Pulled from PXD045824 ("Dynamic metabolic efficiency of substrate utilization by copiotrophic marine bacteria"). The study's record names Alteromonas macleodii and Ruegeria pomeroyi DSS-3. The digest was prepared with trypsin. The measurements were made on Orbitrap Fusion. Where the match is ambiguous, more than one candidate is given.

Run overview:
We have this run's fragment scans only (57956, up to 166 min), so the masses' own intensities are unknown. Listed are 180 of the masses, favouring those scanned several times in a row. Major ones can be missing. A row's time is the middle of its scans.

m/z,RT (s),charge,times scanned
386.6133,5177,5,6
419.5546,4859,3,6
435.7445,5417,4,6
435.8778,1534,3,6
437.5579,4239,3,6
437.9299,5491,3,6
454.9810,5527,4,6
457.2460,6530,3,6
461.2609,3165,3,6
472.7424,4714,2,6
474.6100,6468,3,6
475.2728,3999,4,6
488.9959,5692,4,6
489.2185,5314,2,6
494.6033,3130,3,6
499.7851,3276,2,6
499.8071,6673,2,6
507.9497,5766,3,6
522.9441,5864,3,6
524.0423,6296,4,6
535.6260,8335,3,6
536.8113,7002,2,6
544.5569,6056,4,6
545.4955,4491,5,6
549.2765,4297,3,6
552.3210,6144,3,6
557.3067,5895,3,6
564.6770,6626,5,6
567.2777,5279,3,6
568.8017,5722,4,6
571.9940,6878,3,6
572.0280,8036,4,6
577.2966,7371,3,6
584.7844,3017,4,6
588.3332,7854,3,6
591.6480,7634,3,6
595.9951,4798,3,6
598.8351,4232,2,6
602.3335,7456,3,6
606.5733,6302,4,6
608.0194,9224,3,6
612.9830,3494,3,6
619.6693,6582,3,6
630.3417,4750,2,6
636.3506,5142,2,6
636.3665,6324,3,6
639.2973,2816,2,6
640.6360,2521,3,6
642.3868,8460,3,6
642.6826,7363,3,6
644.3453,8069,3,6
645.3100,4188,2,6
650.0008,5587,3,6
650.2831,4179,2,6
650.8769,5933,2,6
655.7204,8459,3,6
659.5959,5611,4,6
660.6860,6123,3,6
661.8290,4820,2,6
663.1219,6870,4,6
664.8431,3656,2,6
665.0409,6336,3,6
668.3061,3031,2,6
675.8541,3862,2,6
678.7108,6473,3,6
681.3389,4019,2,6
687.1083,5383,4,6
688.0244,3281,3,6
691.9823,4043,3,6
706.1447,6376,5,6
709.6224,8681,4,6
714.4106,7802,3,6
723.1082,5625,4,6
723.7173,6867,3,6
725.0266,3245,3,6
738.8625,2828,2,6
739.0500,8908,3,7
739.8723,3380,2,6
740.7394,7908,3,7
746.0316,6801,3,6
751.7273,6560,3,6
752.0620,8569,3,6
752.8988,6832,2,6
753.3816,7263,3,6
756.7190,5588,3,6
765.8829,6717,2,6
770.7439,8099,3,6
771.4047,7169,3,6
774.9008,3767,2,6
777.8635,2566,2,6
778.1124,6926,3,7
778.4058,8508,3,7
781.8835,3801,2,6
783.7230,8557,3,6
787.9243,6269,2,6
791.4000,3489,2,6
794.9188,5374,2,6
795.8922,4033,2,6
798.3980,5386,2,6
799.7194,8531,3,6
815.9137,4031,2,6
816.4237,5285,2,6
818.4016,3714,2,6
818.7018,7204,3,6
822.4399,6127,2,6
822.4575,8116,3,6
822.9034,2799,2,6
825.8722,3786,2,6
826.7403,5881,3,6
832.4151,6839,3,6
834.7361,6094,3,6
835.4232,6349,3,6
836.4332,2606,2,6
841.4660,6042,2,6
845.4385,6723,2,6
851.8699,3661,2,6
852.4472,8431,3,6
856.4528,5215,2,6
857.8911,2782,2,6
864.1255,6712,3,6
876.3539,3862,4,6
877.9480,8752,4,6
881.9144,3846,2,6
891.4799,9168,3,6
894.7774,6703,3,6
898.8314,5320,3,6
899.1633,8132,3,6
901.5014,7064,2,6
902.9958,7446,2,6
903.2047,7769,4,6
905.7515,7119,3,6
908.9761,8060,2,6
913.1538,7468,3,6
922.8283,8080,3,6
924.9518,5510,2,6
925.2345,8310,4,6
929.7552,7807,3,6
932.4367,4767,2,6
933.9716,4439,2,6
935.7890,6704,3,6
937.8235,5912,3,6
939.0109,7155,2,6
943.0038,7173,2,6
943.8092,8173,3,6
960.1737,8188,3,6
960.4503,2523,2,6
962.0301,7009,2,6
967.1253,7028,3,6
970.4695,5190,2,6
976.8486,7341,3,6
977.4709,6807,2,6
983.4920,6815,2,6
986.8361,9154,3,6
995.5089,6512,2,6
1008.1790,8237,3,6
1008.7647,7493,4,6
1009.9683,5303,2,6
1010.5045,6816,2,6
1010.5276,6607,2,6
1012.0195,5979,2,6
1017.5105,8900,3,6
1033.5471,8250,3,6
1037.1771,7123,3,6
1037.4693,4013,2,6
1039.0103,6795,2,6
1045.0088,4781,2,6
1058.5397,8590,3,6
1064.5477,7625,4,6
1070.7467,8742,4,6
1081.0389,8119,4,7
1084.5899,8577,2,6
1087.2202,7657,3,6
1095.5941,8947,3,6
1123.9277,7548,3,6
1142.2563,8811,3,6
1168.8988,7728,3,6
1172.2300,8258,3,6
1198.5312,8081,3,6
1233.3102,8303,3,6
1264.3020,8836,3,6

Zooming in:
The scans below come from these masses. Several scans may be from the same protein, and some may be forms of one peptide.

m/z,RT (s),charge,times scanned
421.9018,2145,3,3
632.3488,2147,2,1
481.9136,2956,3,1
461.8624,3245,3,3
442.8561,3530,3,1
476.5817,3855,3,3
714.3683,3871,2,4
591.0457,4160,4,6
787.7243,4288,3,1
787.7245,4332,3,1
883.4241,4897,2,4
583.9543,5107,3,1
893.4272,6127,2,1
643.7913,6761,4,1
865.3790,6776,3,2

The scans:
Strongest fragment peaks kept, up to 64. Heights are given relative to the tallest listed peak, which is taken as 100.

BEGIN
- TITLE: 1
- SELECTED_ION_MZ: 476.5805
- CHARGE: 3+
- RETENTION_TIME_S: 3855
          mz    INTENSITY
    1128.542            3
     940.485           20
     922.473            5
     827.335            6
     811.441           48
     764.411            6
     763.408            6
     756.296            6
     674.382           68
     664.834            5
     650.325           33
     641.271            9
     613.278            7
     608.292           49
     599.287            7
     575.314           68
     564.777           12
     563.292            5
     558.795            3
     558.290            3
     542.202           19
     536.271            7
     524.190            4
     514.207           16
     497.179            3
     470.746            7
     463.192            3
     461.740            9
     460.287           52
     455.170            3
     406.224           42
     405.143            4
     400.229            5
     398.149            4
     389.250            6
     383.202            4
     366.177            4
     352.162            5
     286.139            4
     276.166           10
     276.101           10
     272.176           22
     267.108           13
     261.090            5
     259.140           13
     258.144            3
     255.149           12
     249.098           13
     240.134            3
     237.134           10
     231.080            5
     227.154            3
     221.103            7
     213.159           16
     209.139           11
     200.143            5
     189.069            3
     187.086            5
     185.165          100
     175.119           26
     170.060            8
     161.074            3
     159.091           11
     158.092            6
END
Best match: VISGMEHVDAITR
Estimated probability: 0.99
Also possible: none
Protein: Peptidyl-prolyl cis-trans isomerase (SPO2234, Q5LR95)
Marked peaks: 175.119 = y1, 276.166 = y2, 389.250 = y3, 460.287 = y4, 575.314 = y5, 674.382 = y6, 811.441 = y7, 406.224 = y7^2, 940.485 = y8, 470.746 = y8^2, 536.271 = y9^2, 1128.542 = y10, 564.777 = y10^2, 608.292 = y11^2, 664.834 = y12^2, 213.159 = b2, 158.092 = y1-17, 259.140 = y2-17, 558.290 = y5-17, 922.473 = y8-18, 461.740 = y8-18^2, 599.287 = b6-18, 185.165 = a2, 161.074 = int GM-28, 189.069 = int GM, 209.139 = int HV-28, 237.134 = int HV, 240.134 = int ISG-18, 249.098 = int EH-18, 258.144 = int ISG, 261.090 = int ME, 267.108 = int EH, 276.101 = int SGM, 286.139 = int VDA, 352.162 = int HVD, 366.177 = int EHV, 398.149 = int MEH, 405.143 = int SGME, 455.170 = int GMEH
Apparently also in the isolation window: WISYGPAR/2 at m/z 475.25, with 400.229 = y4, 563.292 = y5, 650.325 = y6, 763.408 = y7

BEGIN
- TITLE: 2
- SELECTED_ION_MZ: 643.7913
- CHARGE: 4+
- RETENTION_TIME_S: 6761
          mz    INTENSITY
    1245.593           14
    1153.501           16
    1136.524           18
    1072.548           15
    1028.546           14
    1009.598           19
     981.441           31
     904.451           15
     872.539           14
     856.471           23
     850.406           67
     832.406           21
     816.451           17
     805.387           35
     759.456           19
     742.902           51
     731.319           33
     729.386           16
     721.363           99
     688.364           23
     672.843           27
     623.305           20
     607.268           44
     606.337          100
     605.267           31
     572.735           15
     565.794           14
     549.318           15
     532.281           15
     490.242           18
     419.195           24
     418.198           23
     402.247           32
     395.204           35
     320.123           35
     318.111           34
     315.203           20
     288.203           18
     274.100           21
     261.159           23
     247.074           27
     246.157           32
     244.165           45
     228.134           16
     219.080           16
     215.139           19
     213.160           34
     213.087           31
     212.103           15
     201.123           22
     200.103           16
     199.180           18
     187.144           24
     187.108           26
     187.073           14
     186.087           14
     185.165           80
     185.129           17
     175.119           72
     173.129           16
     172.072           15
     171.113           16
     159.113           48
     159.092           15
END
Best match: VIDGFMAQTGDVANGDMEDGFNIR
Estimated probability: 0.90
Also possible: none
Protein: Peptidyl-prolyl cis-trans isomerase (SPO2234, Q5LR95)
Marked peaks: 175.119 = y1, 288.203 = y2, 402.247 = y3, 549.318 = y4, 606.337 = y5, 721.363 = y6, 850.406 = y7, 981.441 = y8, 1153.501 = y10, 213.160 = b2, 532.281 = b5, 185.165 = a2, 320.123 = int DGF

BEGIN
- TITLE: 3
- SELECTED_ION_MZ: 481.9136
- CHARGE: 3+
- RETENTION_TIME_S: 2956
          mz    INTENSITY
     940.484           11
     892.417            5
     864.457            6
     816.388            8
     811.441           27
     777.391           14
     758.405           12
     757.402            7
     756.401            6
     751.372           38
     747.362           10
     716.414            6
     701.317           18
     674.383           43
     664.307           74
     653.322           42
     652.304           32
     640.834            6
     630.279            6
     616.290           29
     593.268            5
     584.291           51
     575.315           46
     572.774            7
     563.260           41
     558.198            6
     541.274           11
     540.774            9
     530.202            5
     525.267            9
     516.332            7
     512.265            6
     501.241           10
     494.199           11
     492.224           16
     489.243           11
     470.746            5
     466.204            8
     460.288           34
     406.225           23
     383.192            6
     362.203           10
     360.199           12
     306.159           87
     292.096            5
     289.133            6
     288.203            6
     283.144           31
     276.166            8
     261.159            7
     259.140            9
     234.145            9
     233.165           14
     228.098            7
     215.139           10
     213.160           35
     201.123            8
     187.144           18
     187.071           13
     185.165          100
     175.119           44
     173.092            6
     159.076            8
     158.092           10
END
Relative to scan 1, this peptide measures about 16.00 Da heavier. The peaks in common include that scan's y2, y4, y5, y6, y7, y7^2, y8 and y8^2. Moved by the same mass, divided by the ion's charge: scan 1's y10^2 to 572.774, y11^2 to 616.290.
Best match: VISGM[+15.9949]EHVDAITR
Estimated probability: 0.99
Also possible: none
Protein: Peptidyl-prolyl cis-trans isomerase (SPO2234, Q5LR95)
Marked peaks: 175.119 = y1, 276.166 = y2, 460.288 = y4, 575.315 = y5, 674.383 = y6, 811.441 = y7, 406.225 = y7^2, 940.484 = y8, 470.746 = y8^2, 572.774 = y10^2, 616.290 = y11^2, 213.160 = b2, 158.092 = y1-17, 259.140 = y2-17, 540.774 = y10-64^2, 584.291 = y11-64^2, 185.165 = a2, 159.076 = int DA-28, 187.071 = int DA, 187.144 = int IT-28, 201.123 = int IS, 215.139 = int IT, 292.096 = int SGM[+15.9949], 541.274 = y10-64^2+i

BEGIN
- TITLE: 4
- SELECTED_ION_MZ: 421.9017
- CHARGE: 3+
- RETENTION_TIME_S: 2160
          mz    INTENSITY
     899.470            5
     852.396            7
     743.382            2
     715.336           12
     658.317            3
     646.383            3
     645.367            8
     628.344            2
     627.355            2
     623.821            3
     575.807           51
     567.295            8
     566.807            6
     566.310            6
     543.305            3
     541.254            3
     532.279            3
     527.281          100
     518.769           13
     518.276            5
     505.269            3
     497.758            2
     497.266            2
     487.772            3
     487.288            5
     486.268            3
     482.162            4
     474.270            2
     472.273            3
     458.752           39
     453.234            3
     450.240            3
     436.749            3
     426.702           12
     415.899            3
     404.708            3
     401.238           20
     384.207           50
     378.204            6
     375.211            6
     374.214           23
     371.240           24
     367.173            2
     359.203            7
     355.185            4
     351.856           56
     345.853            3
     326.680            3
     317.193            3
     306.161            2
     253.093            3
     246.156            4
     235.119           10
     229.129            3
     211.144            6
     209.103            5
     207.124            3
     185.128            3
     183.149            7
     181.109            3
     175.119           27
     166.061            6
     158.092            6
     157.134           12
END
Best match: LPHDRGTLGAAR
Estimated probability: 0.99
Also possible: none
Protein: Peptidyl-prolyl cis-trans isomerase (SPO2234, Q5LR95)
Marked peaks: 175.119 = y1, 246.156 = y2, 317.193 = y3, 374.214 = y4, 645.367 = y7, 401.238 = y8^2, 458.752 = y9^2, 527.281 = y10^2, 351.856 = y10^3, 575.807 = y11^2, 384.207 = y11^3, 211.144 = b2, 158.092 = y1-17, 229.129 = y2-17, 627.355 = y7-18, 628.344 = y7-17, 899.470 = y9-17, 450.240 = y9-17^2, 518.276 = y10-18^2, 518.769 = y10-17^2, 566.807 = y11-18^2, 567.295 = y11-17^2, 183.149 = a2, 415.899 = precursor-18^3, 207.124 = int PH-28, 235.119 = int PH, 253.093 = int HD

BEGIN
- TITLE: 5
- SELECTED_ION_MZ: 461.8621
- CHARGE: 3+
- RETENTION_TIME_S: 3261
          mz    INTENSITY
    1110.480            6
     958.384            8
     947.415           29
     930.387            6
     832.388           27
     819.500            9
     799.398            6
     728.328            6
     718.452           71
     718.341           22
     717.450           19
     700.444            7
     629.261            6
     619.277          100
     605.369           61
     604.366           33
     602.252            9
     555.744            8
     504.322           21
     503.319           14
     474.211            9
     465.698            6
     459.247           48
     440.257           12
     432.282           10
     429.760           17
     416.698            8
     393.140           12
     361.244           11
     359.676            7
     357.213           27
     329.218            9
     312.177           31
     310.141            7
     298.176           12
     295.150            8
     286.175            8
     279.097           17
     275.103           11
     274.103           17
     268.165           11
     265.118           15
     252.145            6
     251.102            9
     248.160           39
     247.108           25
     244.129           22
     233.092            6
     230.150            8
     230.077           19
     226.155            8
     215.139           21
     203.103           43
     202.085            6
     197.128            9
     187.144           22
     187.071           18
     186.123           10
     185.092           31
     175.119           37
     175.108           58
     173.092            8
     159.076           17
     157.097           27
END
Best match: SGEYDNVC[+57.0215]FHR
Estimated probability: 0.99
Also possible: none
Protein: Peptidyl-prolyl cis-trans isomerase (SPO2234, Q5LR95)
Marked peaks: 175.119 = y1, 312.177 = y2, 459.247 = y3, 619.277 = y4, 310.141 = y4^2, 718.341 = y5, 359.676 = y5^2, 832.388 = y6, 416.698 = y6^2, 947.415 = y7, 474.211 = y7^2, 1110.480 = y8, 555.744 = y8^2, 274.103 = b3, 295.150 = y2-17, 602.252 = y4-17, 930.387 = y7-17, 465.698 = y7-17^2, 393.140 = int YDN

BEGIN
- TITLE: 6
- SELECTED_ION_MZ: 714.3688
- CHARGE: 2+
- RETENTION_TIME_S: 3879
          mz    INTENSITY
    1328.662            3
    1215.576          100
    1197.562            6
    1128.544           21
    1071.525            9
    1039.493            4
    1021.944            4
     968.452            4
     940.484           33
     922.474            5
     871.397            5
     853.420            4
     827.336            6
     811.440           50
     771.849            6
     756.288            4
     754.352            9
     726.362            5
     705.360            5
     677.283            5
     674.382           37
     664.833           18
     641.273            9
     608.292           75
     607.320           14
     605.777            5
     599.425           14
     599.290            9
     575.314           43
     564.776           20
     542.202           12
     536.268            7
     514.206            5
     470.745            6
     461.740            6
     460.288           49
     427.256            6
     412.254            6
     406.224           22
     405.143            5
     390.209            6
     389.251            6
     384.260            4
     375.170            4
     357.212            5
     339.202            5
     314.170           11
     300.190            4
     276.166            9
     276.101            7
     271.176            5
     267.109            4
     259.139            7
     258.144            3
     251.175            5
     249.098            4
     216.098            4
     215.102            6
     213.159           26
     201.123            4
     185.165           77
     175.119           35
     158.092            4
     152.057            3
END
Same neutral mass as scan 1, in a different charge state and at about the same time. Recurring here: that scan's y7^2, y8, y8^2, y9^2, y10, y10^2, y11^2 and y12^2.
Best match: VISGMEHVDAITR
Estimated probability: 0.99
Also possible: none
Protein: Peptidyl-prolyl cis-trans isomerase (SPO2234, Q5LR95)
Marked peaks: 175.119 = y1, 276.166 = y2, 389.251 = y3, 460.288 = y4, 575.314 = y5, 674.382 = y6, 811.440 = y7, 406.224 = y7^2, 940.484 = y8, 470.745 = y8^2, 1071.525 = y9, 536.268 = y9^2, 1128.544 = y10, 564.776 = y10^2, 1215.576 = y11, 608.292 = y11^2, 1328.662 = y12, 664.833 = y12^2, 213.159 = b2, 300.190 = b3, 357.212 = b4, 754.352 = b7, 853.420 = b8, 968.452 = b9, 1039.493 = b10, 158.092 = y1-17, 259.139 = y2-17, 922.474 = y8-18, 461.740 = y8-18^2, 1197.562 = y11-18, 339.202 = b4-18, 599.290 = b6-18, 185.165 = a2, 726.362 = a7, 705.360 = precursor-18^2, 201.123 = int IS, 215.102 = int VD, 249.098 = int EH-18, 258.144 = int ISG, 267.109 = int EH, 276.101 = int SGM, 405.143 = int SGME

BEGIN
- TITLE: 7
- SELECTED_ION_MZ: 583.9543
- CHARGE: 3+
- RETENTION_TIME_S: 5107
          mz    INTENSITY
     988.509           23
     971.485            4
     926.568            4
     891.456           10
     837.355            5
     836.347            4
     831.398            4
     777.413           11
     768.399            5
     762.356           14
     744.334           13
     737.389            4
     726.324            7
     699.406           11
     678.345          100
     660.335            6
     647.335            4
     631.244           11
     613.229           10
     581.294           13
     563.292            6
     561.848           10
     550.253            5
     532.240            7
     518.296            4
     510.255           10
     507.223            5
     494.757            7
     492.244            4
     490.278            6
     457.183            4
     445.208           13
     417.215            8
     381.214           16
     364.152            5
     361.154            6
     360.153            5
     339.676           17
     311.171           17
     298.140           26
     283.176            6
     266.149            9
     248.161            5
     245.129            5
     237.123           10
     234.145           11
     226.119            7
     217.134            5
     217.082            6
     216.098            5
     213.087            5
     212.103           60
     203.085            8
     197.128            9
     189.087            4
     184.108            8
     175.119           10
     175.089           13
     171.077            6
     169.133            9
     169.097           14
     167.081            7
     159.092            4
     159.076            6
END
Best match: MAGTGGSSLPNVPAEFSK
Estimated probability: 0.99
Also possible: none
Protein: Peptidyl-prolyl cis-trans isomerase (SPO2234, Q5LR95)
Marked peaks: 234.145 = y2, 381.214 = y3, 510.255 = y4, 581.294 = y5, 678.345 = y6, 339.676 = y6^2, 777.413 = y7, 891.456 = y8, 988.509 = y9, 494.757 = y9^2, 203.085 = b2, 361.154 = b4, 492.244 = y4-18, 660.335 = y6-18, 971.485 = y9-17, 457.183 = b6-18, 631.244 = b8-18, 744.334 = b9-18, 175.089 = a2, 159.076 = int GT, 169.097 = int PA, 169.133 = int VP-28, 184.108 = int PN-28, 197.128 = int VP, 212.103 = int PN, 216.098 = int GTG, 298.140 = int PAE, 311.171 = int PNV, 364.152 = int EFS, 445.208 = int PAEF, 532.240 = int PAEFS

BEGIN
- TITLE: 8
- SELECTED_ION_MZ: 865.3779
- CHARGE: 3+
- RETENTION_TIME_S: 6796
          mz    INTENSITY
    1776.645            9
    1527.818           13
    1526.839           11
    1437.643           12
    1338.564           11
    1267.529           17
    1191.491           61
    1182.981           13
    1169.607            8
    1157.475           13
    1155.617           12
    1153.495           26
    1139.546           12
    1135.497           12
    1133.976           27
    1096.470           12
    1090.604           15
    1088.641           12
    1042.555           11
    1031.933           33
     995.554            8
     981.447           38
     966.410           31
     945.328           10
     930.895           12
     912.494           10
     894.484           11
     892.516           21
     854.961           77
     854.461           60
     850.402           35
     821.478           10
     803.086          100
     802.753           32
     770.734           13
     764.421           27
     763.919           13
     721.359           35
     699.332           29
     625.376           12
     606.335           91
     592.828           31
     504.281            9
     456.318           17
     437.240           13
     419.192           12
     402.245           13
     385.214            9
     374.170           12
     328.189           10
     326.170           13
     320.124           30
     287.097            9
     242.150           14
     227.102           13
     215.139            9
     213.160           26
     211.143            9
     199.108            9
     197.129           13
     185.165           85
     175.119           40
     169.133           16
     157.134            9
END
Compared with scan 2, this peptide measures about 21.98 Da heavier. Recurring here: scan 2's b2, y1, y3, y5, y6, y7, y8 and y10.
Best match: VIDGFMAQTGDVANGDMEDGFNIR with a sodium ion in place of a proton (+21.982 Da) (unlocalised)
Estimated probability: 0.90
Also possible: none
Protein: Peptidyl-prolyl cis-trans isomerase (SPO2234, Q5LR95)
Marked peaks: 175.119 = y1, 402.245 = y3, 606.335 = y5, 721.359 = y6, 850.402 = y7, 981.447 = y8, 1096.470 = y9, 1153.495 = y10, 1267.529 = y11, 1338.564 = y12, 1437.643 = y13, 930.895 = y17^2, 966.410 = y18^2, 1031.933 = y19^2, 1133.976 = y21^2, 1191.491 = y22^2, 213.160 = b2, 328.189 = b3, 1182.981 = y22-17^2, 185.165 = a2, 287.097 = int NGD, 320.124 = int DGF

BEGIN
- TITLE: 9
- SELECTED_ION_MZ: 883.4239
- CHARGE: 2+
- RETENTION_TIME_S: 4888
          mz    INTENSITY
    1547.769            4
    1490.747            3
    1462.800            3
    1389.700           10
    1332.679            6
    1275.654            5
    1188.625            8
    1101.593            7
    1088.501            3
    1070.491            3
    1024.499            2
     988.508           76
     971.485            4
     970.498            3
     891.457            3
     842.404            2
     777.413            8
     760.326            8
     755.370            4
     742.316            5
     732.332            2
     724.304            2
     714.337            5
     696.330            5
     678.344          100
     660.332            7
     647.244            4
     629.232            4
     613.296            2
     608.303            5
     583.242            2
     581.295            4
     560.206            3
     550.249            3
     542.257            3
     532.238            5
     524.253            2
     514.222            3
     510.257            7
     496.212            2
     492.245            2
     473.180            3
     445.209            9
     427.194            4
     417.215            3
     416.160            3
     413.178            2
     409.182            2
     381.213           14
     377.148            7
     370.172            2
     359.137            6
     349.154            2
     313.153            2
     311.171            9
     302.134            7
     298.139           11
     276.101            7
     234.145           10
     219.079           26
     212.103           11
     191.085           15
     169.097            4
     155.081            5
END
Compared with scan 7, the neutral mass is about 15.99 Da heavier. The peaks in common include scan 7's y2, y3, y4, y5, y6, y7, y8 and y9. Shifted by that mass: that scan's b2 to 219.079, b4 to 377.148.
Best match: M[+15.9949]AGTGGSSLPNVPAEFSK
Estimated probability: 0.99
Also possible: none
Protein: Peptidyl-prolyl cis-trans isomerase (SPO2234, Q5LR95)
Marked peaks: 234.145 = y2, 381.213 = y3, 510.257 = y4, 581.295 = y5, 678.344 = y6, 777.413 = y7, 891.457 = y8, 988.508 = y9, 1101.593 = y10, 1188.625 = y11, 1275.654 = y12, 1332.679 = y13, 1389.700 = y14, 1490.747 = y15, 1547.769 = y16, 219.079 = b2, 276.101 = b3, 377.148 = b4, 1088.501 = b12, 492.245 = y4-18, 660.332 = y6-18, 970.498 = y9-18, 971.485 = y9-17, 155.081 = b2-64, 212.103 = b3-64, 313.153 = b4-64, 359.137 = b4-18, 370.172 = b5-64, 416.160 = b5-18, 427.194 = b6-64, 473.180 = b6-18, 514.222 = b7-64, 647.244 = b8-18, 714.337 = b9-64, 760.326 = b9-18, 1024.499 = b12-64, 1070.491 = b12-18, 191.085 = a2, 349.154 = a4, 169.097 = int PA, 298.139 = int PAE, 311.171 = int PNV, 445.209 = int PAEF, 532.238 = int PAEFS, 608.303 = int PNVPAE

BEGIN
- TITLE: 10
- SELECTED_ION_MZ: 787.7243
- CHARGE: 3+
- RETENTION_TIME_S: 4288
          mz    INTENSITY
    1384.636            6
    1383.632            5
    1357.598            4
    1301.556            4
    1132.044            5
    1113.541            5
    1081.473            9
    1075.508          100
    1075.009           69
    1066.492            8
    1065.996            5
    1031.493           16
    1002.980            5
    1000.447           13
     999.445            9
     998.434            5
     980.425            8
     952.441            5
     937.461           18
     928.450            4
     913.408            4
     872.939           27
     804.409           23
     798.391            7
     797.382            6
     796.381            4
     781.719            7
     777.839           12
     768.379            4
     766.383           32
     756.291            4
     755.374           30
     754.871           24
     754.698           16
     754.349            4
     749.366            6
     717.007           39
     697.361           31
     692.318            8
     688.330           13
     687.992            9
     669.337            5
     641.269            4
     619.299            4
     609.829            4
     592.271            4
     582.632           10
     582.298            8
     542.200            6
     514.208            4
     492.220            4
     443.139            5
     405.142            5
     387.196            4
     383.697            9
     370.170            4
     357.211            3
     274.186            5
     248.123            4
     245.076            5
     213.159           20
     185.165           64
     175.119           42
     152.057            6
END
Compared with scan 6, the neutral mass is about 933.43 Da heavier. Shared peaks include that scan's b2, b4, b7 and y1. Shifted by that mass, divided by the ion's charge: that scan's y7^2 to 872.939 (y16^2 here), y8^2 to 937.461 (y17^2 here), y9^2 to 1002.980 (y18^2 here), y10^2 to 1031.493 (y19^2 here), y11^2 to 1075.009 (y20^2 here).
Best match: VISGMEHVDAITRGEPPANPDR
Estimated probability: 0.99
Also possible: none
Protein: Peptidyl-prolyl cis-trans isomerase (SPO2234, Q5LR95)
Marked peaks: 175.119 = y1, 387.196 = y3, 669.337 = y6, 766.383 = y7, 383.697 = y7^2, 952.441 = y9, 697.361 = y13^2, 754.871 = y14^2, 804.409 = y15^2, 872.939 = y16^2, 937.461 = y17^2, 1002.980 = y18^2, 1031.493 = y19^2, 687.992 = y19^3, 1075.009 = y20^2, 717.007 = y20^3, 754.698 = y21^3, 213.159 = b2, 357.211 = b4, 754.349 = b7, 798.391 = b15^2, 370.170 = y3-17, 749.366 = y7-17, 928.450 = y17-18^2, 1065.996 = y20-18^2, 1066.492 = y20-17^2, 185.165 = a2, 781.719 = precursor-18^3, 405.142 = int SGME, 592.271 = int PPANPD, 688.330 = y19^3+i, 755.374 = y14^2+i, 1075.508 = y20^2+i

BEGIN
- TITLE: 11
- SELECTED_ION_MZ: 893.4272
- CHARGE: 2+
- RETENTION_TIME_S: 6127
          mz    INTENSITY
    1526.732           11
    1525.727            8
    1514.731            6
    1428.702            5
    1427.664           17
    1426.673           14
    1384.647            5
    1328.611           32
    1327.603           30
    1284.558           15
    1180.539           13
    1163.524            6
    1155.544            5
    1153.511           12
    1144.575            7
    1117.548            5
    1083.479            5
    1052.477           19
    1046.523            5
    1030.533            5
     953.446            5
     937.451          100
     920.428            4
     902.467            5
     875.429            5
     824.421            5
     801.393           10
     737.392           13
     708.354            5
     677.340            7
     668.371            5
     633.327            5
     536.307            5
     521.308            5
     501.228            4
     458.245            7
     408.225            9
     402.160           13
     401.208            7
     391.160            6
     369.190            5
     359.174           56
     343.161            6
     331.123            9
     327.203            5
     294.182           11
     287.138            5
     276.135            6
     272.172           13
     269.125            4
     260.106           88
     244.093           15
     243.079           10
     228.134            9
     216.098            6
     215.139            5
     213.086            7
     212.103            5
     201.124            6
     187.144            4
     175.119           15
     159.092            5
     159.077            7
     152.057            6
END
Best match: SANPNSANSQFFINFK
Estimated probability: 0.90
Also possible: none
Protein: a variant or close relative of Peptidyl-prolyl cis-trans isomerase (SPO2234, Q5LR95)
Marked peaks: 294.182 = y2, 408.225 = y3, 521.308 = y4, 668.371 = y5, 1030.533 = y8, 1144.575 = y9, 159.077 = b2
Apparently also in the isolation window: MQVVFQDPYGSFNPR/2 at m/z 892.92, with 175.119 = y1, 260.106 = b2, 272.172 = y2, 359.174 = b3, 458.245 = b4, 677.340 = y6, 937.451 = y8, 1052.477 = y9, 1180.539 = y10, 1327.603 = y11, 1426.673 = y12

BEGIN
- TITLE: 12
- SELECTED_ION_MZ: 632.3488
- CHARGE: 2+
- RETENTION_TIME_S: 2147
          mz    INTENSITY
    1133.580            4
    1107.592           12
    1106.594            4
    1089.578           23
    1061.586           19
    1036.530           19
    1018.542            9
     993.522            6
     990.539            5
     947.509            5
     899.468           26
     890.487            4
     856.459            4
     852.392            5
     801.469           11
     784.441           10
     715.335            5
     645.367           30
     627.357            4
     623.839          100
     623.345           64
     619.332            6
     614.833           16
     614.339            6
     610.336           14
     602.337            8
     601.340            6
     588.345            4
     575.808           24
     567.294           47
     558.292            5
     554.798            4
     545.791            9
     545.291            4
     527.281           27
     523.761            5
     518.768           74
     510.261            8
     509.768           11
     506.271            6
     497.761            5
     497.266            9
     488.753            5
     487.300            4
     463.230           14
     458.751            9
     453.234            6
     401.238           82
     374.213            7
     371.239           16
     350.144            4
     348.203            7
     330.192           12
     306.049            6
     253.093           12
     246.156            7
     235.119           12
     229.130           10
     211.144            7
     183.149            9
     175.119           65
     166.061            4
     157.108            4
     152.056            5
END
Same neutral mass as scan 4, in a different charge state and at about the same time. Shared peaks include that scan's y1, y2, y4, y7, y8^2, y9^2, y10^2 and y11^2.
Best match: LPHDRGTLGAAR
Estimated probability: 0.99
Also possible: none
Protein: Peptidyl-prolyl cis-trans isomerase (SPO2234, Q5LR95)
Marked peaks: 175.119 = y1, 246.156 = y2, 374.213 = y4, 487.300 = y5, 588.345 = y6, 645.367 = y7, 801.469 = y8, 401.238 = y8^2, 458.751 = y9^2, 527.281 = y10^2, 575.808 = y11^2, 211.144 = b2, 348.203 = b3, 463.230 = b4, 619.332 = b5, 890.487 = b8, 947.509 = b9, 1018.542 = b10, 1089.578 = b11, 545.291 = b11^2, 157.108 = y1-18, 229.130 = y2-17, 627.357 = y7-18, 784.441 = y8-17, 899.468 = y9-17, 1036.530 = y10-17, 518.768 = y10-17^2, 1133.580 = y11-17, 567.294 = y11-17^2, 330.192 = b3-18, 183.149 = a2, 1061.586 = a11, 623.345 = precursor-18^2, 623.839 = precursor-17^2, 235.119 = int PH, 253.093 = int HD, 350.144 = int PHD

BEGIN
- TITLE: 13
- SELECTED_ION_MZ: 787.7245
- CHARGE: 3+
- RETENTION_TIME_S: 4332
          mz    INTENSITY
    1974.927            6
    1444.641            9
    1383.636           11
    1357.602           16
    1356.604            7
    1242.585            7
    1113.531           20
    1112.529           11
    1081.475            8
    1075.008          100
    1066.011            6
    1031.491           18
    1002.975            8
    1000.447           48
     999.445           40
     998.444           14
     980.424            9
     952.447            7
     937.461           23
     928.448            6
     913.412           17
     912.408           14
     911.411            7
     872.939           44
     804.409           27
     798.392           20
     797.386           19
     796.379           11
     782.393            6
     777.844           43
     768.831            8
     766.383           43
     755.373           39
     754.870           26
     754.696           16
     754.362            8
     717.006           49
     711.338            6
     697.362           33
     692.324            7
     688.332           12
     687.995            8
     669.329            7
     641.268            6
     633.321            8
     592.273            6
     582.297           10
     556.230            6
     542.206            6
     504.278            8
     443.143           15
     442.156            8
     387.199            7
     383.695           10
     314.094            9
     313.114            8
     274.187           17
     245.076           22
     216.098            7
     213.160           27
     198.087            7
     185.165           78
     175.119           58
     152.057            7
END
The same precursor as scan 10. The peaks in common include scan 10's y16^2, y17^2, y18^2, y19^2, y19^3, y20^2, y20^3 and y21^3.
Best match: VISGMEHVDAITRGEPPANPDR
Estimated probability: 0.99
Also possible: none
Protein: Peptidyl-prolyl cis-trans isomerase (SPO2234, Q5LR95)
Marked peaks: 175.119 = y1, 387.199 = y3, 669.329 = y6, 766.383 = y7, 383.695 = y7^2, 952.447 = y9, 697.362 = y13^2, 754.870 = y14^2, 804.409 = y15^2, 872.939 = y16^2, 937.461 = y17^2, 1002.975 = y18^2, 1031.491 = y19^2, 687.995 = y19^3, 1075.008 = y20^2, 717.006 = y20^3, 754.696 = y21^3, 213.160 = b2, 754.362 = b7, 798.392 = b15^2, 928.448 = y17-18^2, 1066.011 = y20-18^2, 185.165 = a2, 592.273 = int PPANPD, 688.332 = y19^3+i, 755.373 = y14^2+i

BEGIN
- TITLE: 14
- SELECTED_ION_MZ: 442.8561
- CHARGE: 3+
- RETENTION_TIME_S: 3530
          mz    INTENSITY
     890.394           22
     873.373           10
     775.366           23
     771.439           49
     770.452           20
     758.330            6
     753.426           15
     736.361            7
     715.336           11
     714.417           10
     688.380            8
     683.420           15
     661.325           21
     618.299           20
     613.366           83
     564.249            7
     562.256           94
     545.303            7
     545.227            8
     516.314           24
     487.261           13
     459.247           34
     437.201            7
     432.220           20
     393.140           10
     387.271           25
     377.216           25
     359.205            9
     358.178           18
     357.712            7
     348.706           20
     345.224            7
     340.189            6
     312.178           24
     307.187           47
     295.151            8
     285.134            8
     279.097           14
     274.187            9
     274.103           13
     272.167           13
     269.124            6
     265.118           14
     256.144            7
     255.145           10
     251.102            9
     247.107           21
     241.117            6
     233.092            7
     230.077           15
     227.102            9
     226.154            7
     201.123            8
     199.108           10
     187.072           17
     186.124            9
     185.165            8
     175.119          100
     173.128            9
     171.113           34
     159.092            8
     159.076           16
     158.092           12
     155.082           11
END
Against scan 5, this peptide measures about 57.02 Da lighter. The peaks in common include scan 5's b3, y1, y2 and y3. Moved by the same mass: that scan's y4 to 562.256, y5 to 661.325, y6 to 775.366, y7 to 890.394.
Best match: SGEYDNVCFHR
Estimated probability: 0.99
Also possible: none
Protein: Peptidyl-prolyl cis-trans isomerase (SPO2234, Q5LR95)
Marked peaks: 175.119 = y1, 312.178 = y2, 459.247 = y3, 562.256 = y4, 661.325 = y5, 775.366 = y6, 890.394 = y7, 274.103 = b3, 158.092 = y1-17, 295.151 = y2-17, 545.227 = y4-17, 873.373 = y7-17, 393.140 = int YDN

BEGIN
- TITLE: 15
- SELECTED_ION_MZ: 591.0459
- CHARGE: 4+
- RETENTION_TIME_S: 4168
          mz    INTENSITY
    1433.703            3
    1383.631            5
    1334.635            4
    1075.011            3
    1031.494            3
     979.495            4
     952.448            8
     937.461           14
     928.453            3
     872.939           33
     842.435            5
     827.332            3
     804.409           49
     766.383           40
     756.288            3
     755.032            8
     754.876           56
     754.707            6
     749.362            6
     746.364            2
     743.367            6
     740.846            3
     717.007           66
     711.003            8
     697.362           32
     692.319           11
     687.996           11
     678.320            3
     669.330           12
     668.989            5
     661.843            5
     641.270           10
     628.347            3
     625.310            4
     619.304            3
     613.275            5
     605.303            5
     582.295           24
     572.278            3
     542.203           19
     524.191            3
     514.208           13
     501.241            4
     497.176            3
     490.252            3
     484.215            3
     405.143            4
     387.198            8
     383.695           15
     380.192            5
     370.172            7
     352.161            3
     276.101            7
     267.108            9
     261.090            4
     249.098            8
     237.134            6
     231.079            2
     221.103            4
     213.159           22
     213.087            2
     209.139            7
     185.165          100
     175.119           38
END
The same neutral mass as scan 13, in a different charge state, but 3 min earlier. Shared peaks include scan 13's y15^2, y16^2, y17^2, y19^2, y19^3, y20^2, y20^3 and y21^3.
Best match: VISGMEHVDAITRGEPPANPDR
Estimated probability: 0.99
Also possible: none
Protein: Peptidyl-prolyl cis-trans isomerase (SPO2234, Q5LR95)
Marked peaks: 175.119 = y1, 387.198 = y3, 501.241 = y4, 572.278 = y5, 669.330 = y6, 766.383 = y7, 383.695 = y7^2, 952.448 = y9, 605.303 = y11^2, 661.843 = y12^2, 697.362 = y13^2, 754.876 = y14^2, 804.409 = y15^2, 872.939 = y16^2, 582.295 = y16^3, 937.461 = y17^2, 625.310 = y17^3, 668.989 = y18^3, 1031.494 = y19^2, 687.996 = y19^3, 1075.011 = y20^2, 717.007 = y20^3, 754.707 = y21^3, 213.159 = b2, 370.172 = y3-17, 484.215 = y4-17, 749.362 = y7-17, 746.364 = y14-17^2, 928.453 = y17-18^2, 185.165 = a2, 209.139 = int HV-28, 213.087 = int PD, 237.134 = int HV, 249.098 = int EH-18, 261.090 = int ME, 267.108 = int EH, 276.101 = int SGM, 352.161 = int HVD, 380.192 = int PPAN, 405.143 = int SGME

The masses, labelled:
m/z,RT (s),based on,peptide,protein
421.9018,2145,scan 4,LPHDRGTLGAAR,Peptidyl-prolyl cis-trans isomerase (Q5LR95)
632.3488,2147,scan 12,LPHDRGTLGAAR,Peptidyl-prolyl cis-trans isomerase (Q5LR95)
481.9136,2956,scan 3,VISGM[+15.9949]EHVDAITR,Peptidyl-prolyl cis-trans isomerase (Q5LR95)
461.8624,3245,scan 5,SGEYDNVC[+57.0215]FHR,Peptidyl-prolyl cis-trans isomerase (Q5LR95)
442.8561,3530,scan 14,SGEYDNVCFHR,Peptidyl-prolyl cis-trans isomerase (Q5LR95)
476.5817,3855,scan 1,VISGMEHVDAITR,Peptidyl-prolyl cis-trans isomerase (Q5LR95)
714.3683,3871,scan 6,VISGMEHVDAITR,Peptidyl-prolyl cis-trans isomerase (Q5LR95)
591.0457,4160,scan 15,VISGMEHVDAITRGEPPANPDR,Peptidyl-prolyl cis-trans isomerase (Q5LR95)
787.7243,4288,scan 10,VISGMEHVDAITRGEPPANPDR,Peptidyl-prolyl cis-trans isomerase (Q5LR95)
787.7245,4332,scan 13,VISGMEHVDAITRGEPPANPDR,Peptidyl-prolyl cis-trans isomerase (Q5LR95)
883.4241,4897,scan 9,M[+15.9949]AGTGGSSLPNVPAEFSK,Peptidyl-prolyl cis-trans isomerase (Q5LR95)
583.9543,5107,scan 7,MAGTGGSSLPNVPAEFSK,Peptidyl-prolyl cis-trans isomerase (Q5LR95)
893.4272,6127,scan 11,SANPNSANSQFFINFK,a variant or close relative of Peptidyl-prolyl cis-trans isomerase (Q5LR95)
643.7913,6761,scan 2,VIDGFMAQTGDVANGDMEDGFNIR,Peptidyl-prolyl cis-trans isomerase (Q5LR95)
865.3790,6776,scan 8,"VIDGFMAQTGDVANGDMEDGFNIR plus a sodium ion in place of a proton (+21.982 Da), site not determined",Peptidyl-prolyl cis-trans isomerase (Q5LR95)

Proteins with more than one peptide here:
- Scans 1, 2, 3, 4, 5, 6, 7, 8, 9, 10, 11, 12, 13, 14 and 15: 7 peptides of Peptidyl-prolyl cis-trans isomerase (SPO2234, Q5LR95) or of its close relatives.